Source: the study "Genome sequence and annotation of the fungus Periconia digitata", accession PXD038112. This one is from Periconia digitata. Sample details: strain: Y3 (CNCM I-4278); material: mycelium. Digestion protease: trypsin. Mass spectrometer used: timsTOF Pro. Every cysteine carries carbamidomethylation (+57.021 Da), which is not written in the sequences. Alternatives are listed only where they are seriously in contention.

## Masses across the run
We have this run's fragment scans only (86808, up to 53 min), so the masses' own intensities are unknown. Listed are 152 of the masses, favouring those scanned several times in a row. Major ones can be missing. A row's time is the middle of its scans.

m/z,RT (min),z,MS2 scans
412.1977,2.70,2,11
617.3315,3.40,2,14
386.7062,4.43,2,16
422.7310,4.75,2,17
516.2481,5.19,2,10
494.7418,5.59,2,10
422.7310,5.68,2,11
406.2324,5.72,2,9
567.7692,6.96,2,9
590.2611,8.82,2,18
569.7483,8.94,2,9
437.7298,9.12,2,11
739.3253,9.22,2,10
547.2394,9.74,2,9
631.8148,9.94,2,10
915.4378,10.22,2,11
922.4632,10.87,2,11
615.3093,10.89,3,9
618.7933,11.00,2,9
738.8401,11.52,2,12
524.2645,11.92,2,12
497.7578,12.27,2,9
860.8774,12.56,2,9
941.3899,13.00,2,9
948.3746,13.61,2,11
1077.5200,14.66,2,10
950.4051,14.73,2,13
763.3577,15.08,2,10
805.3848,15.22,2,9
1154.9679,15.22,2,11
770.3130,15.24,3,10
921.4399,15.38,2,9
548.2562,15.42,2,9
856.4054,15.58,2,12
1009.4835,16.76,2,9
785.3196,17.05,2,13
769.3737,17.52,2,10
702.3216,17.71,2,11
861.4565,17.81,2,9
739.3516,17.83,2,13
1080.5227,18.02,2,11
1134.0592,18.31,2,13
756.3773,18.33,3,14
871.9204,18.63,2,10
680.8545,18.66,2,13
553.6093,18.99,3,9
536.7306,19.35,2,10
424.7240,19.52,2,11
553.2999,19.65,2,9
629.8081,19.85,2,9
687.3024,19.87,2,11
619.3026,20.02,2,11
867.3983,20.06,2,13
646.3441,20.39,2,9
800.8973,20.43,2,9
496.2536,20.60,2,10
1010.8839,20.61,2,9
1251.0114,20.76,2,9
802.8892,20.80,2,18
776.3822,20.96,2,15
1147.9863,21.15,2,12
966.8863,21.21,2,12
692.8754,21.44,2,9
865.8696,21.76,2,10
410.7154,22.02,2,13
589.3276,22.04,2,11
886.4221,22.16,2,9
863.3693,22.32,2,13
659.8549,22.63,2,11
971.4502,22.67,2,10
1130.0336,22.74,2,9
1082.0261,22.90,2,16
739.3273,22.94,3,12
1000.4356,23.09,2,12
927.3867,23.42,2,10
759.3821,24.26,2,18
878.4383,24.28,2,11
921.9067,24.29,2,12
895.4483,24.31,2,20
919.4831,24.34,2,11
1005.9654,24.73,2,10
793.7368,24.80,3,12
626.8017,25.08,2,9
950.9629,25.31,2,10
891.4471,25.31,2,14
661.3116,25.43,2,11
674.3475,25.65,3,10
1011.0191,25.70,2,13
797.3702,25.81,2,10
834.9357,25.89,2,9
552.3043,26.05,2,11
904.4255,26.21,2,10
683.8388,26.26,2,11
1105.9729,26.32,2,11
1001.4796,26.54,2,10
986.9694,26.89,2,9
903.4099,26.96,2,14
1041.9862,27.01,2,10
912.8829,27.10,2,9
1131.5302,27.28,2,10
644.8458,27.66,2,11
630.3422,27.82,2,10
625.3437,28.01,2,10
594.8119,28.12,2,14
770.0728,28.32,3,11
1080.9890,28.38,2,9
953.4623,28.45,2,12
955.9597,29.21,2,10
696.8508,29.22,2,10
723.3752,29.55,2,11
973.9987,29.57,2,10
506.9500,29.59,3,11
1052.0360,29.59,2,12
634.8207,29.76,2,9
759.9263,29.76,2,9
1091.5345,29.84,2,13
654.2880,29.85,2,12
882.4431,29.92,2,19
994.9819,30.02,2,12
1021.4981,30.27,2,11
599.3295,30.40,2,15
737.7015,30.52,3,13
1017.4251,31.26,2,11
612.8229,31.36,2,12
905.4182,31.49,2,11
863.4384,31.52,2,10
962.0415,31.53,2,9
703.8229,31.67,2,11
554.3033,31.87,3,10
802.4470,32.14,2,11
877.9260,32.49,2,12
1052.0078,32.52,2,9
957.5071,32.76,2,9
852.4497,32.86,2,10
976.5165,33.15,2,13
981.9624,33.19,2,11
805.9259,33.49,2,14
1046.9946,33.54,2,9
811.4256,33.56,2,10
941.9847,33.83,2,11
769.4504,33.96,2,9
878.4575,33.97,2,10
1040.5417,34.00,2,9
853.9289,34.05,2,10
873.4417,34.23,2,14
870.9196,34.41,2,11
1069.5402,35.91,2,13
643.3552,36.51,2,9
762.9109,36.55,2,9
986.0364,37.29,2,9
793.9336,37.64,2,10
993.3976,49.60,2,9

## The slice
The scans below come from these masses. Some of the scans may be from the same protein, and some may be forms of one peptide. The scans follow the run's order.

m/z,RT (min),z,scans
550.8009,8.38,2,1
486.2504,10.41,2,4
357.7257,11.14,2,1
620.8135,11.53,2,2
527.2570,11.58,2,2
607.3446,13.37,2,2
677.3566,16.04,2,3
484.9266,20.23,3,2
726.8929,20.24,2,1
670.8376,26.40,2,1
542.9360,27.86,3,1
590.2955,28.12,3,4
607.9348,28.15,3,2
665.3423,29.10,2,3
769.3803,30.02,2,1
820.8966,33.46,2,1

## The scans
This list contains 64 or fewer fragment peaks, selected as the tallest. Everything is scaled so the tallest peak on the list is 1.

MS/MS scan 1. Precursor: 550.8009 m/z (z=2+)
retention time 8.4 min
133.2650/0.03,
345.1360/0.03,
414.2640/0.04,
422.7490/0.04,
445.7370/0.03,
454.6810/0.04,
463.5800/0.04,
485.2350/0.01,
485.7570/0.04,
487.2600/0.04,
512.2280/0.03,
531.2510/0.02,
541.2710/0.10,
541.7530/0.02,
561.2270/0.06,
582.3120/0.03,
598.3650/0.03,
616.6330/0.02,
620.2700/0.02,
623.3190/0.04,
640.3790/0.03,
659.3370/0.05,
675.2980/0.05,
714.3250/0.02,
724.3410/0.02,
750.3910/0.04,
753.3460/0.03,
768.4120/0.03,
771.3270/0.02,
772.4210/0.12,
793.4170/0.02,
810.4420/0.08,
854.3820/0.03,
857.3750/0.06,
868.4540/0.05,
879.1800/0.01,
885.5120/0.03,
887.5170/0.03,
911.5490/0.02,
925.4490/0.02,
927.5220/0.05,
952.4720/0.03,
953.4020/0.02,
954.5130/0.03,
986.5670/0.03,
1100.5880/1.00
Annotation:
- y7, 772.4210
- b7, 810.4420
- y6, 659.3370
- b5, 598.3650
- y8, 885.5120
- y9, 986.5670
- b9, 954.5130
- b7-NH3, 793.4170
- y5-H2O, 485.2350
Candidate: NTLIRPDGSK 90%
Source protein: Large ribosomal subunit protein uL23 N-terminal domain-containing protein (PDIGIT_LOCUS6358, A0A9W4XLW1)

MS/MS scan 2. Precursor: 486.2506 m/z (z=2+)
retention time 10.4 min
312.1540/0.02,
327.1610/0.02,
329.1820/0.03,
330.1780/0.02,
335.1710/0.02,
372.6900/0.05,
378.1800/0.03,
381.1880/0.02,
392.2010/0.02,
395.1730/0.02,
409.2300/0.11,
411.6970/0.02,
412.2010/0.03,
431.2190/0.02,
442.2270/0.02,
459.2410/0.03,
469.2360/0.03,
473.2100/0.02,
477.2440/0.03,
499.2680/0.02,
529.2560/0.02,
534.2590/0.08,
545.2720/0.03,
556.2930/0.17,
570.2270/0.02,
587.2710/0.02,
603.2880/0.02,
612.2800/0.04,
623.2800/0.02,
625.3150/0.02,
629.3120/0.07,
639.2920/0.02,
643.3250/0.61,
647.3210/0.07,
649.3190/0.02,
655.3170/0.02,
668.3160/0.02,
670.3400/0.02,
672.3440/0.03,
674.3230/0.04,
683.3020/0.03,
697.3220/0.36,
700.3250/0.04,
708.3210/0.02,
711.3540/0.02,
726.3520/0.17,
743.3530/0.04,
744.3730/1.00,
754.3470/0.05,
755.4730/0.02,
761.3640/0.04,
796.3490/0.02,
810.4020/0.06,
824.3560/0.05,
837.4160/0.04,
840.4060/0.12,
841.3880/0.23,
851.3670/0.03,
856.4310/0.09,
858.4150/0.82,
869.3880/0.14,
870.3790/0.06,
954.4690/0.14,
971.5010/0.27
Annotation:
- y6, 744.3730
- y7, 858.4150
- y5, 643.3250
- precursor, 971.5010
- y7-NH3, 841.3880
- y6-H2O, 726.3520
- y4, 556.2930
- y7-H2O, 840.4060
- y3, 409.2300
- b7, 856.4310
- y6²⁺, 372.6900
- precursor-H2O²⁺, 477.2440
- b5-H2O, 545.2720
- b3, 329.1820
- b6-NH3, 683.3020
- y3-NH3, 392.2010
- y5-H2O, 625.3150
- b3-NH3, 312.1540
- internal TSFH, 473.2100
Candidate: LNTSFHRP 99%
Source protein: Large ribosomal subunit protein uL23 N-terminal domain-containing protein (PDIGIT_LOCUS6358, A0A9W4XLW1)

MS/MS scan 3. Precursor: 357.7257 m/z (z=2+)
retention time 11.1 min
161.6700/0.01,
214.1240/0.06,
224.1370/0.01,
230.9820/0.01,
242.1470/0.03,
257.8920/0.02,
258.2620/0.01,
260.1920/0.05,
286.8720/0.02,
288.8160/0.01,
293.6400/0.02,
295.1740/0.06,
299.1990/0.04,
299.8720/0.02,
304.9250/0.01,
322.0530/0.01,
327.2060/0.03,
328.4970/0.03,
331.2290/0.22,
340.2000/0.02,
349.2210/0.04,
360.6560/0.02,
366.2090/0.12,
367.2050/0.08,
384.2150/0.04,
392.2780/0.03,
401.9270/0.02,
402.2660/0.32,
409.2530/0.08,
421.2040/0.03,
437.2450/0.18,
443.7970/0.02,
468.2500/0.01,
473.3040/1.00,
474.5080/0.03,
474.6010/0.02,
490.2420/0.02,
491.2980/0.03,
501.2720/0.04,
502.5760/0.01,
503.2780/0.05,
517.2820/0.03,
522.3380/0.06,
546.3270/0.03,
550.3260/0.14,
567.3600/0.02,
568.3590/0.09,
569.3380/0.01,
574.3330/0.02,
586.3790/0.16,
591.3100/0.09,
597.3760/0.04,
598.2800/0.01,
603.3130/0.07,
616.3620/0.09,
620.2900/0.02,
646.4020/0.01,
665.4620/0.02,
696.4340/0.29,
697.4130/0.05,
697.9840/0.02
Annotation:
- y5, 473.3040
- y4, 402.2660
- y3, 331.2290
- b5-H2O, 437.2450
- y6, 586.3790
- b6-H2O, 550.3260
- b4-H2O, 366.2090
- b3-H2O, 295.1740
- y2, 260.1920
- b4, 384.2150
- b2, 242.1470
- b2-H2O, 224.1370
Candidate: QIAAALK 65% or something else 35%
Source protein: Large ribosomal subunit protein uL23 N-terminal domain-containing protein (PDIGIT_LOCUS6358, A0A9W4XLW1), if the peptide is right

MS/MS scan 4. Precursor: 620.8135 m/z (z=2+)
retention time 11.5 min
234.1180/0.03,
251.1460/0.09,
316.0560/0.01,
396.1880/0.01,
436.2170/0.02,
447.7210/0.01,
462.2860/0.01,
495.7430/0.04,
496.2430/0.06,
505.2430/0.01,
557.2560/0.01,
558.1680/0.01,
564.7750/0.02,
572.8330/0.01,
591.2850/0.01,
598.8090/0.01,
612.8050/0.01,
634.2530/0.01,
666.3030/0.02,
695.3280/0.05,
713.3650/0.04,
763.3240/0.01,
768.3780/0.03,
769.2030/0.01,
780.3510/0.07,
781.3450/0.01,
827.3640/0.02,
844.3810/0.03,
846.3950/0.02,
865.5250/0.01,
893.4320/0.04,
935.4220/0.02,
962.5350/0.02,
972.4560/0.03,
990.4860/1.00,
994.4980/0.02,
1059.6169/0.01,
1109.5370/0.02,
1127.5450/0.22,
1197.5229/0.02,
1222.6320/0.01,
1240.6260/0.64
Annotation:
- y9, 990.4860
- precursor, 1240.6260
- y10, 1127.5450
- b2, 251.1460
- y7, 780.3510
- y9²⁺, 495.7430
- y8, 893.4320
- y9-H2O, 972.4560
- y6, 666.3030
- y4, 436.2170
- y10-H2O, 1109.5370
- y7-NH3, 763.3240
Candidate: IHPLNTESAMK 99%
Source protein: Large ribosomal subunit protein uL23 N-terminal domain-containing protein (PDIGIT_LOCUS6358, A0A9W4XLW1)

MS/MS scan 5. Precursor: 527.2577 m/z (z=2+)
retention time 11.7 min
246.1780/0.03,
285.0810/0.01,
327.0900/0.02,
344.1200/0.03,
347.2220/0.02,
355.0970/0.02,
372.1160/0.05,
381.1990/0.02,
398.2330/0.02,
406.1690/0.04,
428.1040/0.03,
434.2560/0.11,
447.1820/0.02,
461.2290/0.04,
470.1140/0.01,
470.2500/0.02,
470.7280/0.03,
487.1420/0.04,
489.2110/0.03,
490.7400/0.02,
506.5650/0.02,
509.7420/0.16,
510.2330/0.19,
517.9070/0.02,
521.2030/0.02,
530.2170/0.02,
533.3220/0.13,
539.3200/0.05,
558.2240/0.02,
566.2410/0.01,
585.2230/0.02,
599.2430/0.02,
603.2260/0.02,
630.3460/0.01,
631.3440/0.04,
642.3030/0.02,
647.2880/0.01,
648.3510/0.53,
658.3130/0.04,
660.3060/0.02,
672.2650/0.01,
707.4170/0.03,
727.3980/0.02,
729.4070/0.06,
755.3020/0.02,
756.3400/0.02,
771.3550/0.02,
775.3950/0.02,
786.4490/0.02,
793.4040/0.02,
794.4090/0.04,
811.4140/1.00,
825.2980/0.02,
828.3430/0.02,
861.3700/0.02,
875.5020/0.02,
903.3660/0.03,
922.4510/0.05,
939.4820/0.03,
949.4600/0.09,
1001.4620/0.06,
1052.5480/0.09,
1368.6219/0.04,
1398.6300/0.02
Annotation:
- y7, 811.4140
- y6, 648.3510
- y5, 533.3220
- y4, 434.2560
- y8-NH3, 922.4510
- b3, 406.1690
- y8-H2O²⁺, 461.2290
- y2, 246.1780
- y8, 939.4820
- y8²⁺, 470.2500
- b5-NH3, 603.2260
- y3, 347.2220
- b4, 521.2030
- y7-H2O, 793.4040
- y6-H2O, 630.3460
Candidate: NQYDVSTVK 99%
Source protein: Large ribosomal subunit protein uL23 N-terminal domain-containing protein (PDIGIT_LOCUS6358, A0A9W4XLW1)

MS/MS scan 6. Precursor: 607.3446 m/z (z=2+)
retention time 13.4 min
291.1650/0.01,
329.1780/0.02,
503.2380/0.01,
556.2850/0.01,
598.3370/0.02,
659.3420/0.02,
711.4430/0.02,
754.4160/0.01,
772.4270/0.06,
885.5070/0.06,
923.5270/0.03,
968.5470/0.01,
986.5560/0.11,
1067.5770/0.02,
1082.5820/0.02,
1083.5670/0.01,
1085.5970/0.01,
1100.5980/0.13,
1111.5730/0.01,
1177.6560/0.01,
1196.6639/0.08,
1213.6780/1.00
Relative to scan 1, this peptide measures about 113.09 Da heavier. Shared peaks include scan 1's y6, y7, y8 and y9. Shifted by that mass: that scan's b5 to 711.4430 (b6 here), b7 to 923.5270 (b8 here), b9 to 1067.5770 (b10 here).
Annotation:
- precursor, 1213.6780
- y10, 1100.5980
- y9, 986.5560
- y8, 885.5070
- y7, 772.4270
- b8, 923.5270
- precursor-H2O²⁺, 598.3370
- y6, 659.3420
- y10-H2O, 1082.5820
- b10, 1067.5770
- b6, 711.4430
- b3, 329.1780
- y10-NH3, 1083.5670
- y5, 503.2380
- y9-H2O, 968.5470
- y7-H2O, 754.4160
- y3, 291.1650
Candidate: INTLIRPDGSK 99%
Source protein: Large ribosomal subunit protein uL23 N-terminal domain-containing protein (PDIGIT_LOCUS6358, A0A9W4XLW1)

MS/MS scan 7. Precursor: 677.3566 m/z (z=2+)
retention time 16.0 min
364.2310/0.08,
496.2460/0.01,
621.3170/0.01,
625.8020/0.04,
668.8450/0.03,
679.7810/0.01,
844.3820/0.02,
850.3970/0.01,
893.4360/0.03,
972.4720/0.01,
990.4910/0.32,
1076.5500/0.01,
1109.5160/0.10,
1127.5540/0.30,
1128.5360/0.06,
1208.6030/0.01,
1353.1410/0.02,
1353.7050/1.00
Compared with scan 4, the neutral mass is about 113.09 Da heavier. The peaks in common include that scan's y8, y9 and y10. Shifted by that mass: that scan's b2 to 364.2310 (b3 here).
Annotation:
- y9, 990.4910
- y10, 1127.5540
- b3, 364.2310
- y8, 893.4360
- precursor-NH3²⁺, 668.8450
- y9-H2O, 972.4720
Candidate: LIHPLNTESAMK 85% or something else 15%
Source protein: Large ribosomal subunit protein uL23 N-terminal domain-containing protein (PDIGIT_LOCUS6358, A0A9W4XLW1)

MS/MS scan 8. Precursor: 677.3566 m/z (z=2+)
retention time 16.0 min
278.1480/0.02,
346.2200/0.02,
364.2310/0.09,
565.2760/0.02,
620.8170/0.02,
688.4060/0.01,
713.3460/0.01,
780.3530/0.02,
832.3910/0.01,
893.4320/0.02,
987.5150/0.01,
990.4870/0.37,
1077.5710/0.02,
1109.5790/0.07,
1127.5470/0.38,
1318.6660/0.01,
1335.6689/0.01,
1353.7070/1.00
Same precursor as scan 7 and at about the same time. Shared peaks include scan 7's b3, y8, y9 and y10.
Annotation:
- precursor, 1353.7070
- y10, 1127.5470
- y9, 990.4870
- b3, 364.2310
- y7, 780.3530
- b3-H2O, 346.2200
- y8, 893.4320
- y2, 278.1480
- y11²⁺, 620.8170
- b9-H2O, 987.5150
- b6, 688.4060
Candidate: LIHPLNTESAMK 99%
Source protein: Large ribosomal subunit protein uL23 N-terminal domain-containing protein (PDIGIT_LOCUS6358, A0A9W4XLW1)

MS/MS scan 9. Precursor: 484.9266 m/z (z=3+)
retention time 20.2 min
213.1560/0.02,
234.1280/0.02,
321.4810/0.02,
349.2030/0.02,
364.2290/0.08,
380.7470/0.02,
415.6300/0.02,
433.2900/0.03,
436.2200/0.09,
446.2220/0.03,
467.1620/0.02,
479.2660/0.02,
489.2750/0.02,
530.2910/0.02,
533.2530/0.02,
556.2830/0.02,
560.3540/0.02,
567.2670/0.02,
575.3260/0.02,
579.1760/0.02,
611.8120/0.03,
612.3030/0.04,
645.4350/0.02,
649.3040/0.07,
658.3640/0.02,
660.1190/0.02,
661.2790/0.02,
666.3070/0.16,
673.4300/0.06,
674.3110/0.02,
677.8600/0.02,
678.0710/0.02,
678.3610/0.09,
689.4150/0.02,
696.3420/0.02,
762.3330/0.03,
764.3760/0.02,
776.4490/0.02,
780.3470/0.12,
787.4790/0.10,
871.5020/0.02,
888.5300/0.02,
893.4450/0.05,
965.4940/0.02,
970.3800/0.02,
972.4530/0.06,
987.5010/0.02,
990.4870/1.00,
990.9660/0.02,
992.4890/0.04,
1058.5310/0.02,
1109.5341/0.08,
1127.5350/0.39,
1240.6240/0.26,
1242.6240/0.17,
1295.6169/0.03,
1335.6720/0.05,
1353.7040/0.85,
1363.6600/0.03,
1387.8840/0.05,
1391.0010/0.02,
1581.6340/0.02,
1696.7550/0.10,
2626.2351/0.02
Against scan 7, this peptide measures about 99.06 Da heavier. Shared peaks include that scan's y8, y9 and y10.
Annotation:
- y9, 990.4870
- y12, 1353.7040
- y10, 1127.5350
- y11, 1240.6240
- y6, 666.3070
- y7, 780.3470
- b7, 787.4790
- y4, 436.2200
- internal LIH, 364.2290
- y10-H2O, 1109.5341
- b6, 673.4300
- y8, 893.4450
- y12-H2O, 1335.6720
- y11-NH3²⁺, 612.3030
- y7-H2O, 762.3330
- y11-H2O²⁺, 611.8120
- precursor-NH3³⁺, 479.2660
- b2, 213.1560
- b5, 560.3540
- b8, 888.5300
- b8-NH3, 871.5020
- a6, 645.4350
Candidate: VLIHPLNTESAMK 99%
Source protein: Large ribosomal subunit protein uL23 N-terminal domain-containing protein (PDIGIT_LOCUS6358, A0A9W4XLW1)

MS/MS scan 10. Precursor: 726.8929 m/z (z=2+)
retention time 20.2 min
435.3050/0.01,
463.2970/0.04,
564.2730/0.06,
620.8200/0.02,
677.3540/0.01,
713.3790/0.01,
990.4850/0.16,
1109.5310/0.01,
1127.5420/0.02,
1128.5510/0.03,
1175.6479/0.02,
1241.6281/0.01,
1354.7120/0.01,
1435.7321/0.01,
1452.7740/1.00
Compared with scan 7, the neutral mass is about 99.07 Da heavier. The peaks in common include that scan's y9 and y10. Moved by the same mass: that scan's b3 to 463.2970 (b4 here).
Annotation:
- precursor, 1452.7740
- y9, 990.4850
- y10²⁺, 564.2730
- b4, 463.2970
- y11²⁺, 620.8200
- b11, 1175.6479
- y10, 1127.5420
- a4, 435.3050
- y12²⁺, 677.3540
- y10-H2O, 1109.5310
Candidate: VLIHPLNTESAMK 90%
Source protein: Large ribosomal subunit protein uL23 N-terminal domain-containing protein (PDIGIT_LOCUS6358, A0A9W4XLW1)

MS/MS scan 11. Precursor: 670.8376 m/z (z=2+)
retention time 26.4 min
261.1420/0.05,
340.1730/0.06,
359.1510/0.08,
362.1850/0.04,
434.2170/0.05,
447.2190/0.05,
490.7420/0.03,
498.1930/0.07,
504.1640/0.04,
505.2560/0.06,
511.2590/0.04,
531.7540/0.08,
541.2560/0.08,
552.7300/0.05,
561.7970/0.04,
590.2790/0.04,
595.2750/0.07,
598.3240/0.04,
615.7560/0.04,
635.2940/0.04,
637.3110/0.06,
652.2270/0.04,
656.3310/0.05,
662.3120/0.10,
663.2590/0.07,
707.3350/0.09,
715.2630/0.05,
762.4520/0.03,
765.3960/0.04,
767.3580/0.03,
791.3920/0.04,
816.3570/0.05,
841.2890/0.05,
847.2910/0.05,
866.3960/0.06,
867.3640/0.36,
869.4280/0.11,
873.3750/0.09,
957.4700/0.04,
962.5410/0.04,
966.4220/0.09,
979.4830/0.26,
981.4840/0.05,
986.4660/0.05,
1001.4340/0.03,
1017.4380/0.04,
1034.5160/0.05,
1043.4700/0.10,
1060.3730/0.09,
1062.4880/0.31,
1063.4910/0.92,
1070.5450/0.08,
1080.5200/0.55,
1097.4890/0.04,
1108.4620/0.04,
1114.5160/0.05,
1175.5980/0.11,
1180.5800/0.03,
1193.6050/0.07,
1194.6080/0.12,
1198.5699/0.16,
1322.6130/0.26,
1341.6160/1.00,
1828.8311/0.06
Annotation:
- b10-NH3, 1063.4910
- b10, 1080.5200
- b9, 979.4830
- y10, 1198.5699
- b11-H2O, 1175.5980
- y7, 869.4280
- precursor-NH3²⁺, 662.3120
- b4, 359.1510
- b10-H2O²⁺, 531.7540
- b11, 1193.6050
- b8, 866.3960
- y2, 261.1420
- y3, 362.1850
- y10-H2O, 1180.5800
Candidate: AAESIQHELTLE 99%
Source protein: Uncharacterized protein (PDIGIT_LOCUS1215, A0A9W4XK87)

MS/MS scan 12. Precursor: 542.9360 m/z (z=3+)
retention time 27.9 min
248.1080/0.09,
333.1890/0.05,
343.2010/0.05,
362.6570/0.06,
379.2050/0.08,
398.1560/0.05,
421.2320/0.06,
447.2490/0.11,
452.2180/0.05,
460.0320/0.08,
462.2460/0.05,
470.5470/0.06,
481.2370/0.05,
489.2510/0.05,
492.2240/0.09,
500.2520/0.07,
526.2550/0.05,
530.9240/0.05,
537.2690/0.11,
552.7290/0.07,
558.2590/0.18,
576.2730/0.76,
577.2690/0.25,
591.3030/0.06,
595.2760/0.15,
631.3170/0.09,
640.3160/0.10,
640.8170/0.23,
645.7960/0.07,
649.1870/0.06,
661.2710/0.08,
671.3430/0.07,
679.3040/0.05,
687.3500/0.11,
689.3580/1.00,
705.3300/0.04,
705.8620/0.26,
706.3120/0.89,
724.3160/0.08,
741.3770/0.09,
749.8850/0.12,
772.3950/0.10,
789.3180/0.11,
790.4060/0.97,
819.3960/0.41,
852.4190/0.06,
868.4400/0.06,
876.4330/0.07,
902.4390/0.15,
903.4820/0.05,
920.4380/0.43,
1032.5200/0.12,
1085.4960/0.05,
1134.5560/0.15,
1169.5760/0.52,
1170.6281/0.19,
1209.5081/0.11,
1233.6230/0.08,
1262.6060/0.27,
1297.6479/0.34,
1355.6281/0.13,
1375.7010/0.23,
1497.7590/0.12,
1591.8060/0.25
Annotation:
- y5, 689.3580
- y6, 790.4060
- b6-H2O, 706.3120
- y4, 576.2730
- y9, 1169.5760
- b8-H2O, 920.4380
- b7-H2O, 819.3960
- y10, 1297.6479
- y11²⁺, 705.8620
- b5-H2O, 577.2690
- y10-NH3²⁺, 640.8170
- y4-H2O, 558.2590
- b5, 595.2760
- y12, 1497.7590
- y8, 1032.5200
- precursor-NH3³⁺, 537.2690
- y6-H2O, 772.3950
- y10-H2O²⁺, 640.3160
- internal IQH, 379.2050
- b6, 724.3160
- y5-H2O, 671.3430
- b6²⁺, 362.6570
- y7, 903.4820
- y2, 333.1890
- internal HELT, 481.2370
Candidate: ESIQHELTLENWK 99%
Source protein: Uncharacterized protein (PDIGIT_LOCUS1215, A0A9W4XK87)

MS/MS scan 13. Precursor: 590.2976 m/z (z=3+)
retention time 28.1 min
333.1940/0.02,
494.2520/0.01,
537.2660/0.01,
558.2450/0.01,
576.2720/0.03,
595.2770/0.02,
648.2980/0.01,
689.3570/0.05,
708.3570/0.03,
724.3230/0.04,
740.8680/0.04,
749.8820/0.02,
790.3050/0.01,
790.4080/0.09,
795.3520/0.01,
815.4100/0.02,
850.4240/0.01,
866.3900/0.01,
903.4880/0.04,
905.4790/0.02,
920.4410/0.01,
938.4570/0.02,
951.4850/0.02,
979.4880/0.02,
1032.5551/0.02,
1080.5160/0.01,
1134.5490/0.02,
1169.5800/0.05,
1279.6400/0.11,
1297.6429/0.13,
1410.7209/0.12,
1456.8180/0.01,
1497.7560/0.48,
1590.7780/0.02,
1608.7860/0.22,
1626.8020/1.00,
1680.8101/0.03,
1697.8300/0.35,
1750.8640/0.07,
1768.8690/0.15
Compared with scan 12, this peptide measures about 142.08 Da heavier. Recurring here: scan 12's y2, y4, y5, y6, y7, y9, y10 and y12. Shifted by that mass: scan 12's b6 to 866.3900 (b8 here).
Annotation:
- y13, 1626.8020
- y12, 1497.7560
- y14, 1697.8300
- y13-H2O, 1608.7860
- precursor, 1768.8690
- y10, 1297.6429
- y11, 1410.7209
- y10-H2O, 1279.6400
- y6, 790.4080
- y5, 689.3570
- y9, 1169.5800
- y7, 903.4880
- y12-NH3²⁺, 740.8680
- y14-NH3, 1680.8101
- y4, 576.2720
- a9, 951.4850
- b9, 979.4880
- y2, 333.1940
- b10, 1080.5160
- b8, 866.3900
Candidate: AAESIQHELTLENWK 99%
Source protein: Uncharacterized protein (PDIGIT_LOCUS1215, A0A9W4XK87)

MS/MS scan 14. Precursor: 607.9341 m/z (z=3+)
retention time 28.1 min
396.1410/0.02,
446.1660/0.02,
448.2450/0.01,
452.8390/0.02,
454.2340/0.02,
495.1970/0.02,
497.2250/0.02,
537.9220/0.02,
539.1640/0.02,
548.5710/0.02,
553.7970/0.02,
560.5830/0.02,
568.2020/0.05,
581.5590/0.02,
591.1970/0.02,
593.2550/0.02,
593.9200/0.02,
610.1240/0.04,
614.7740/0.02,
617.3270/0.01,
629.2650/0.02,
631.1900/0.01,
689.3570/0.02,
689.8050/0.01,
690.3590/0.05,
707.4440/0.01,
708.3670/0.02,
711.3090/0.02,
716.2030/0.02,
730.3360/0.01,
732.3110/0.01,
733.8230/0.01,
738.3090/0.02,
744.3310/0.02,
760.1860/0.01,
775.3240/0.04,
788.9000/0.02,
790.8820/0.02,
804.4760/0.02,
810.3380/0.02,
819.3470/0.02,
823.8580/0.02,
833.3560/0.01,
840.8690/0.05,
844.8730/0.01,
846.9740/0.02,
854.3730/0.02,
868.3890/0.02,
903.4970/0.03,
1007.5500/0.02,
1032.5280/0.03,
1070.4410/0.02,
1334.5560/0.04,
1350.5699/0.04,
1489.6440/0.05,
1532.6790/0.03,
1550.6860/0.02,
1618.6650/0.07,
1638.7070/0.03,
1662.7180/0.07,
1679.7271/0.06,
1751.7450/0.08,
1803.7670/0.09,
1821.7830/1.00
Annotation:
- y13, 1679.7271
- y10, 1350.5699
- y12-H2O, 1532.6790
- y7, 903.4970
- y13³⁺, 560.5830
- b5-H2O, 454.2340
- y5, 689.3570
- y12, 1550.6860
Candidate: AAESIQHELTLENWK with an iron(III) ion in place of three protons (+52.911 Da); the site is not settled 40% or something else 60%
Source protein: Uncharacterized protein (PDIGIT_LOCUS1215, A0A9W4XK87), if the peptide is right

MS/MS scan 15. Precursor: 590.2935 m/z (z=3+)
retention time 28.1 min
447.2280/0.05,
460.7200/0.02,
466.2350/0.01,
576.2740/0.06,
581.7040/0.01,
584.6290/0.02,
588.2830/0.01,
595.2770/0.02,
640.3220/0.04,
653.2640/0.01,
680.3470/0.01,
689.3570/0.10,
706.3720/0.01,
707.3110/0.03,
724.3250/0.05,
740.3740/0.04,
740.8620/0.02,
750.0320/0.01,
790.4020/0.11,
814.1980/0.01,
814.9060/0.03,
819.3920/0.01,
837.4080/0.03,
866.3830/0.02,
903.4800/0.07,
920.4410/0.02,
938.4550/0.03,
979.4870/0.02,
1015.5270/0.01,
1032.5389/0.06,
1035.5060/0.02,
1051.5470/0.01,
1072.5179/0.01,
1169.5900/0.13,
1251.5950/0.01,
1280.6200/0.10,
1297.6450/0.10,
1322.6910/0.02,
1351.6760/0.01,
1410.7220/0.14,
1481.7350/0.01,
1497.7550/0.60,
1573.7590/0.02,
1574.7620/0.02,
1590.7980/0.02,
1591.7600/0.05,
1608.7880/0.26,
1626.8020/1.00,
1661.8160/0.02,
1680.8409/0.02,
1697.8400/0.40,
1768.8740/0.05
The same precursor as scan 13 and at about the same time. Recurring here: scan 13's y6, y7, y9, y10, y11, y12, y13 and y14.
Annotation:
- y13, 1626.8020
- y12, 1497.7550
- y14, 1697.8400
- y13-H2O, 1608.7880
- y11, 1410.7220
- y9, 1169.5900
- y6, 790.4020
- y5, 689.3570
- y10, 1297.6450
- y10-NH3, 1280.6200
- y7, 903.4800
- y8, 1032.5389
- y4, 576.2740
- precursor, 1768.8740
- y3, 447.2280
- y10-H2O²⁺, 640.3220
- y12-H2O²⁺, 740.3740
- b8, 866.3830
- b9, 979.4870
- y14-NH3, 1680.8409
- y12-NH3²⁺, 740.8620
- precursor-NH3³⁺, 584.6290
- internal SIQH, 466.2350
Candidate: AAESIQHELTLENWK 99%
Source protein: Uncharacterized protein (PDIGIT_LOCUS1215, A0A9W4XK87)

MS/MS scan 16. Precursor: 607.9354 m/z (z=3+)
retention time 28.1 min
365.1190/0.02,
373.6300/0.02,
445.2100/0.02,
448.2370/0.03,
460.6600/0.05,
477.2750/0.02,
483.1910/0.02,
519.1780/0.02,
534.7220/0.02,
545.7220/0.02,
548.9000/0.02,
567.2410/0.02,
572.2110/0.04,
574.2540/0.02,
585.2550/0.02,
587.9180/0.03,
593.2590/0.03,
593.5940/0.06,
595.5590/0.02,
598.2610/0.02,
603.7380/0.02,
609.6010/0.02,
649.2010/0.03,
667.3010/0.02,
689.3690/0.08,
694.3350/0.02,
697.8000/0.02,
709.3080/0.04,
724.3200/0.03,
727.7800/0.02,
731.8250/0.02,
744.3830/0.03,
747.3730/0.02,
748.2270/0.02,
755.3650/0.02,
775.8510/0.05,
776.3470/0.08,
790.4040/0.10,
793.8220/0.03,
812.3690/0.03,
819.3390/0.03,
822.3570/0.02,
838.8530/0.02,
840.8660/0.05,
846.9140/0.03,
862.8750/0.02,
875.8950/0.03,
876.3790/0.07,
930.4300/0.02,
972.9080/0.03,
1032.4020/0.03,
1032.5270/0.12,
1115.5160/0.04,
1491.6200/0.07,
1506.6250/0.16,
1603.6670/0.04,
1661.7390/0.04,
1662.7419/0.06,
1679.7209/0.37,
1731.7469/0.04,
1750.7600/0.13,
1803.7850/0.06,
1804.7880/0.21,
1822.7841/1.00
Annotation:
- y13, 1679.7209
- y14, 1750.7600
- y6, 790.4040
- y5, 689.3690
- y12²⁺ iso1, 776.3470
- y13-H2O iso1, 1662.7419
- y12²⁺, 775.8510
- y13-H2O, 1661.7390
- y14²⁺, 875.8950
- b9, 1032.4020
- y8-NH3²⁺, 534.7220
Candidate: AAESIQHELTLENWK with an iron(III) ion in place of three protons (+52.911 Da); the site is not settled 30% or something else 70%
Source protein: Uncharacterized protein (PDIGIT_LOCUS1215, A0A9W4XK87), if the peptide is right

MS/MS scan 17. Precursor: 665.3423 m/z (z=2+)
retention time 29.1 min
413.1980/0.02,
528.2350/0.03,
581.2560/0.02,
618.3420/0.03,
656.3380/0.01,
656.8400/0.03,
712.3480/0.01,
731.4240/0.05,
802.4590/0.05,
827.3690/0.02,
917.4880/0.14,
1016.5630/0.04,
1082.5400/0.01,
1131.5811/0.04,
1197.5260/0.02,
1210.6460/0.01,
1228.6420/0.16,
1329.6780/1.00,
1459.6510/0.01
Annotation:
- precursor, 1329.6780
- y12, 1228.6420
- y9, 917.4880
- y7, 731.4240
- y8, 802.4590
- y11, 1131.5811
- y10, 1016.5630
- b5, 528.2350
- precursor-NH3²⁺, 656.8400
- y6, 618.3420
- b8, 827.3690
- b4, 413.1980
- b6-H2O, 581.2560
- b11, 1082.5400
- precursor-H2O²⁺, 656.3380
- b7, 712.3480
- y12-H2O, 1210.6460
Candidate: TPDVDALDIAATK 99%
Source protein: Large ribosomal subunit protein uL23 N-terminal domain-containing protein (PDIGIT_LOCUS6358, A0A9W4XLW1)

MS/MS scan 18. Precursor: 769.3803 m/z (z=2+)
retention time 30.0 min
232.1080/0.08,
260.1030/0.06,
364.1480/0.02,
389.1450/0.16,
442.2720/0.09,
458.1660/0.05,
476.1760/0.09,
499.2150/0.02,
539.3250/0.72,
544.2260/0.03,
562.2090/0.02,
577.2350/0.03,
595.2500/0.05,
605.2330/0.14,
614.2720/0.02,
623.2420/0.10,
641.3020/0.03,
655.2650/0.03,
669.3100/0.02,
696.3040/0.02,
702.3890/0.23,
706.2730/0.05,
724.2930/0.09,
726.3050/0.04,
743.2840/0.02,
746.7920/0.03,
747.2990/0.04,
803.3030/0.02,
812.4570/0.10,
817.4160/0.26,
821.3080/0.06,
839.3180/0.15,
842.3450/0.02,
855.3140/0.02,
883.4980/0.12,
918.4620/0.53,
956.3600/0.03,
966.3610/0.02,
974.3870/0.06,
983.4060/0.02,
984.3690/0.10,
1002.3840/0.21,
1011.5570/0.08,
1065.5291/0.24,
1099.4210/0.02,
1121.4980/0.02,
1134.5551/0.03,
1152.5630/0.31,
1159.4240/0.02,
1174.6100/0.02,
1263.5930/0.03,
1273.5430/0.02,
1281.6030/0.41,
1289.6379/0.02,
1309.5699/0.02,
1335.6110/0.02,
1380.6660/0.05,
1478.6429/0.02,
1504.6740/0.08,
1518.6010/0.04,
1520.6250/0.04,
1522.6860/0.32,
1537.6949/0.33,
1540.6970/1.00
Annotation:
- y9, 883.4980
- y8, 812.4570
- y10, 1011.5570
- b6, 726.3050
- b5, 655.2650
- b3, 364.1480
- y12, 1289.6379
- y11, 1174.6100
Candidate: TFDYQAGDVGIVPR 90%
Source protein: Cupin type-1 domain-containing protein (PDIGIT_LOCUS6683, A0A9W4XM70)

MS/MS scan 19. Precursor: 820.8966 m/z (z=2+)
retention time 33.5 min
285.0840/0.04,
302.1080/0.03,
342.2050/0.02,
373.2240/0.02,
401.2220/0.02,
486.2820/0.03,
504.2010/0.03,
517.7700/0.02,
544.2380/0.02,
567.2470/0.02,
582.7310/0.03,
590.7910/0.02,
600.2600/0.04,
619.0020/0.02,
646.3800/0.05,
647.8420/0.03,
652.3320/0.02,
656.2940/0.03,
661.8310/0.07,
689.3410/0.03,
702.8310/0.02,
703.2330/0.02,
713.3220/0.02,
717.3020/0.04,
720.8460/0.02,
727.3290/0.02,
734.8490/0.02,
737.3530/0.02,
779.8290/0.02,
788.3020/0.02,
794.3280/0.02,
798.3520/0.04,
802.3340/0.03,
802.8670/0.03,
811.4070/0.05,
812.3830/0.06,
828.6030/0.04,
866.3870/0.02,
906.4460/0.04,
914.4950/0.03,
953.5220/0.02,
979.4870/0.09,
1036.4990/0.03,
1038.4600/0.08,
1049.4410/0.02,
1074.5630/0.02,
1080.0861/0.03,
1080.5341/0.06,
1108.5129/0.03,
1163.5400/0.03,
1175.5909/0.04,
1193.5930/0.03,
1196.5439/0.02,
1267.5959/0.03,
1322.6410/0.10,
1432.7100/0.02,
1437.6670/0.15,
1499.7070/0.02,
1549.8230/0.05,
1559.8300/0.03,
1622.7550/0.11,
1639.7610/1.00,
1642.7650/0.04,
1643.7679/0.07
Against scan 13, the neutral mass is about 128.09 Da lighter. Recurring here: that scan's b8, b9 and b10.
Annotation:
- b12, 1322.6410
- b9, 979.4870
- b12²⁺, 661.8310
- b10, 1080.5341
- precursor-NH3²⁺, 812.3830
- b11-H2O, 1175.5909
- y2-NH3, 302.1080
- b11, 1193.5930
- b8, 866.3870
- y4-NH3, 544.2380
- b7, 737.3530
Candidate: AAESIQHELTLENW 65% or something else 35%
Source protein: Uncharacterized protein (PDIGIT_LOCUS1215, A0A9W4XK87), if the peptide is right

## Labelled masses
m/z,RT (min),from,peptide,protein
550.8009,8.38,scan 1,NTLIRPDGSK,Large ribosomal subunit protein uL23 N-terminal domain-containing protein (A0A9W4XLW1)
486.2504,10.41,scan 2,LNTSFHRP,Large ribosomal subunit protein uL23 N-terminal domain-containing protein (A0A9W4XLW1)
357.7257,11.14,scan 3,QIAAALK (uncertain),"Large ribosomal subunit protein uL23 N-terminal domain-containing protein (A0A9W4XLW1), if the peptide is right"
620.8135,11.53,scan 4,IHPLNTESAMK,Large ribosomal subunit protein uL23 N-terminal domain-containing protein (A0A9W4XLW1)
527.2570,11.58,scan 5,NQYDVSTVK,Large ribosomal subunit protein uL23 N-terminal domain-containing protein (A0A9W4XLW1)
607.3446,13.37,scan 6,INTLIRPDGSK,Large ribosomal subunit protein uL23 N-terminal domain-containing protein (A0A9W4XLW1)
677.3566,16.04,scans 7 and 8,LIHPLNTESAMK,Large ribosomal subunit protein uL23 N-terminal domain-containing protein (A0A9W4XLW1)
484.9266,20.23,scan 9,VLIHPLNTESAMK,Large ribosomal subunit protein uL23 N-terminal domain-containing protein (A0A9W4XLW1)
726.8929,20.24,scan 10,VLIHPLNTESAMK,Large ribosomal subunit protein uL23 N-terminal domain-containing protein (A0A9W4XLW1)
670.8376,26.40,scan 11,AAESIQHELTLE,Uncharacterized protein (A0A9W4XK87)
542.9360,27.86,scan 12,ESIQHELTLENWK,Uncharacterized protein (A0A9W4XK87)
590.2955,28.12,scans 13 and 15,AAESIQHELTLENWK,Uncharacterized protein (A0A9W4XK87)
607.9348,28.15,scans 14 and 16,"AAESIQHELTLENWK and an iron(III) ion in place of three protons (+52.911 Da), position not fixed by the fragments (only a guess)","Uncharacterized protein (A0A9W4XK87), if the peptide is right"
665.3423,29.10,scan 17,TPDVDALDIAATK,Large ribosomal subunit protein uL23 N-terminal domain-containing protein (A0A9W4XLW1)
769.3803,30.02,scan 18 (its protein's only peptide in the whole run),TFDYQAGDVGIVPR,Cupin type-1 domain-containing protein (A0A9W4XM70) (rests on one peptide)
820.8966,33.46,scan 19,AAESIQHELTLENW (uncertain),"Uncharacterized protein (A0A9W4XK87), if the peptide is right"

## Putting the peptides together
- Scans 1, 2, 4, 5, 6, 7, 8, 9, 10 and 17: 8 peptides of Large ribosomal subunit protein uL23 N-terminal domain-containing protein (PDIGIT_LOCUS6358, A0A9W4XLW1). These scans cover residues 37-44, 71-83, 110-129 and 136-148 of its 152 residues. Scan 3 may belong here too.
- Scans 11, 12, 13 and 15: 3 peptides of Uncharacterized protein (PDIGIT_LOCUS1215, A0A9W4XK87). These scans cover residues 57-71 of its 261 residues. Scans 14, 16 and 19 may belong here too.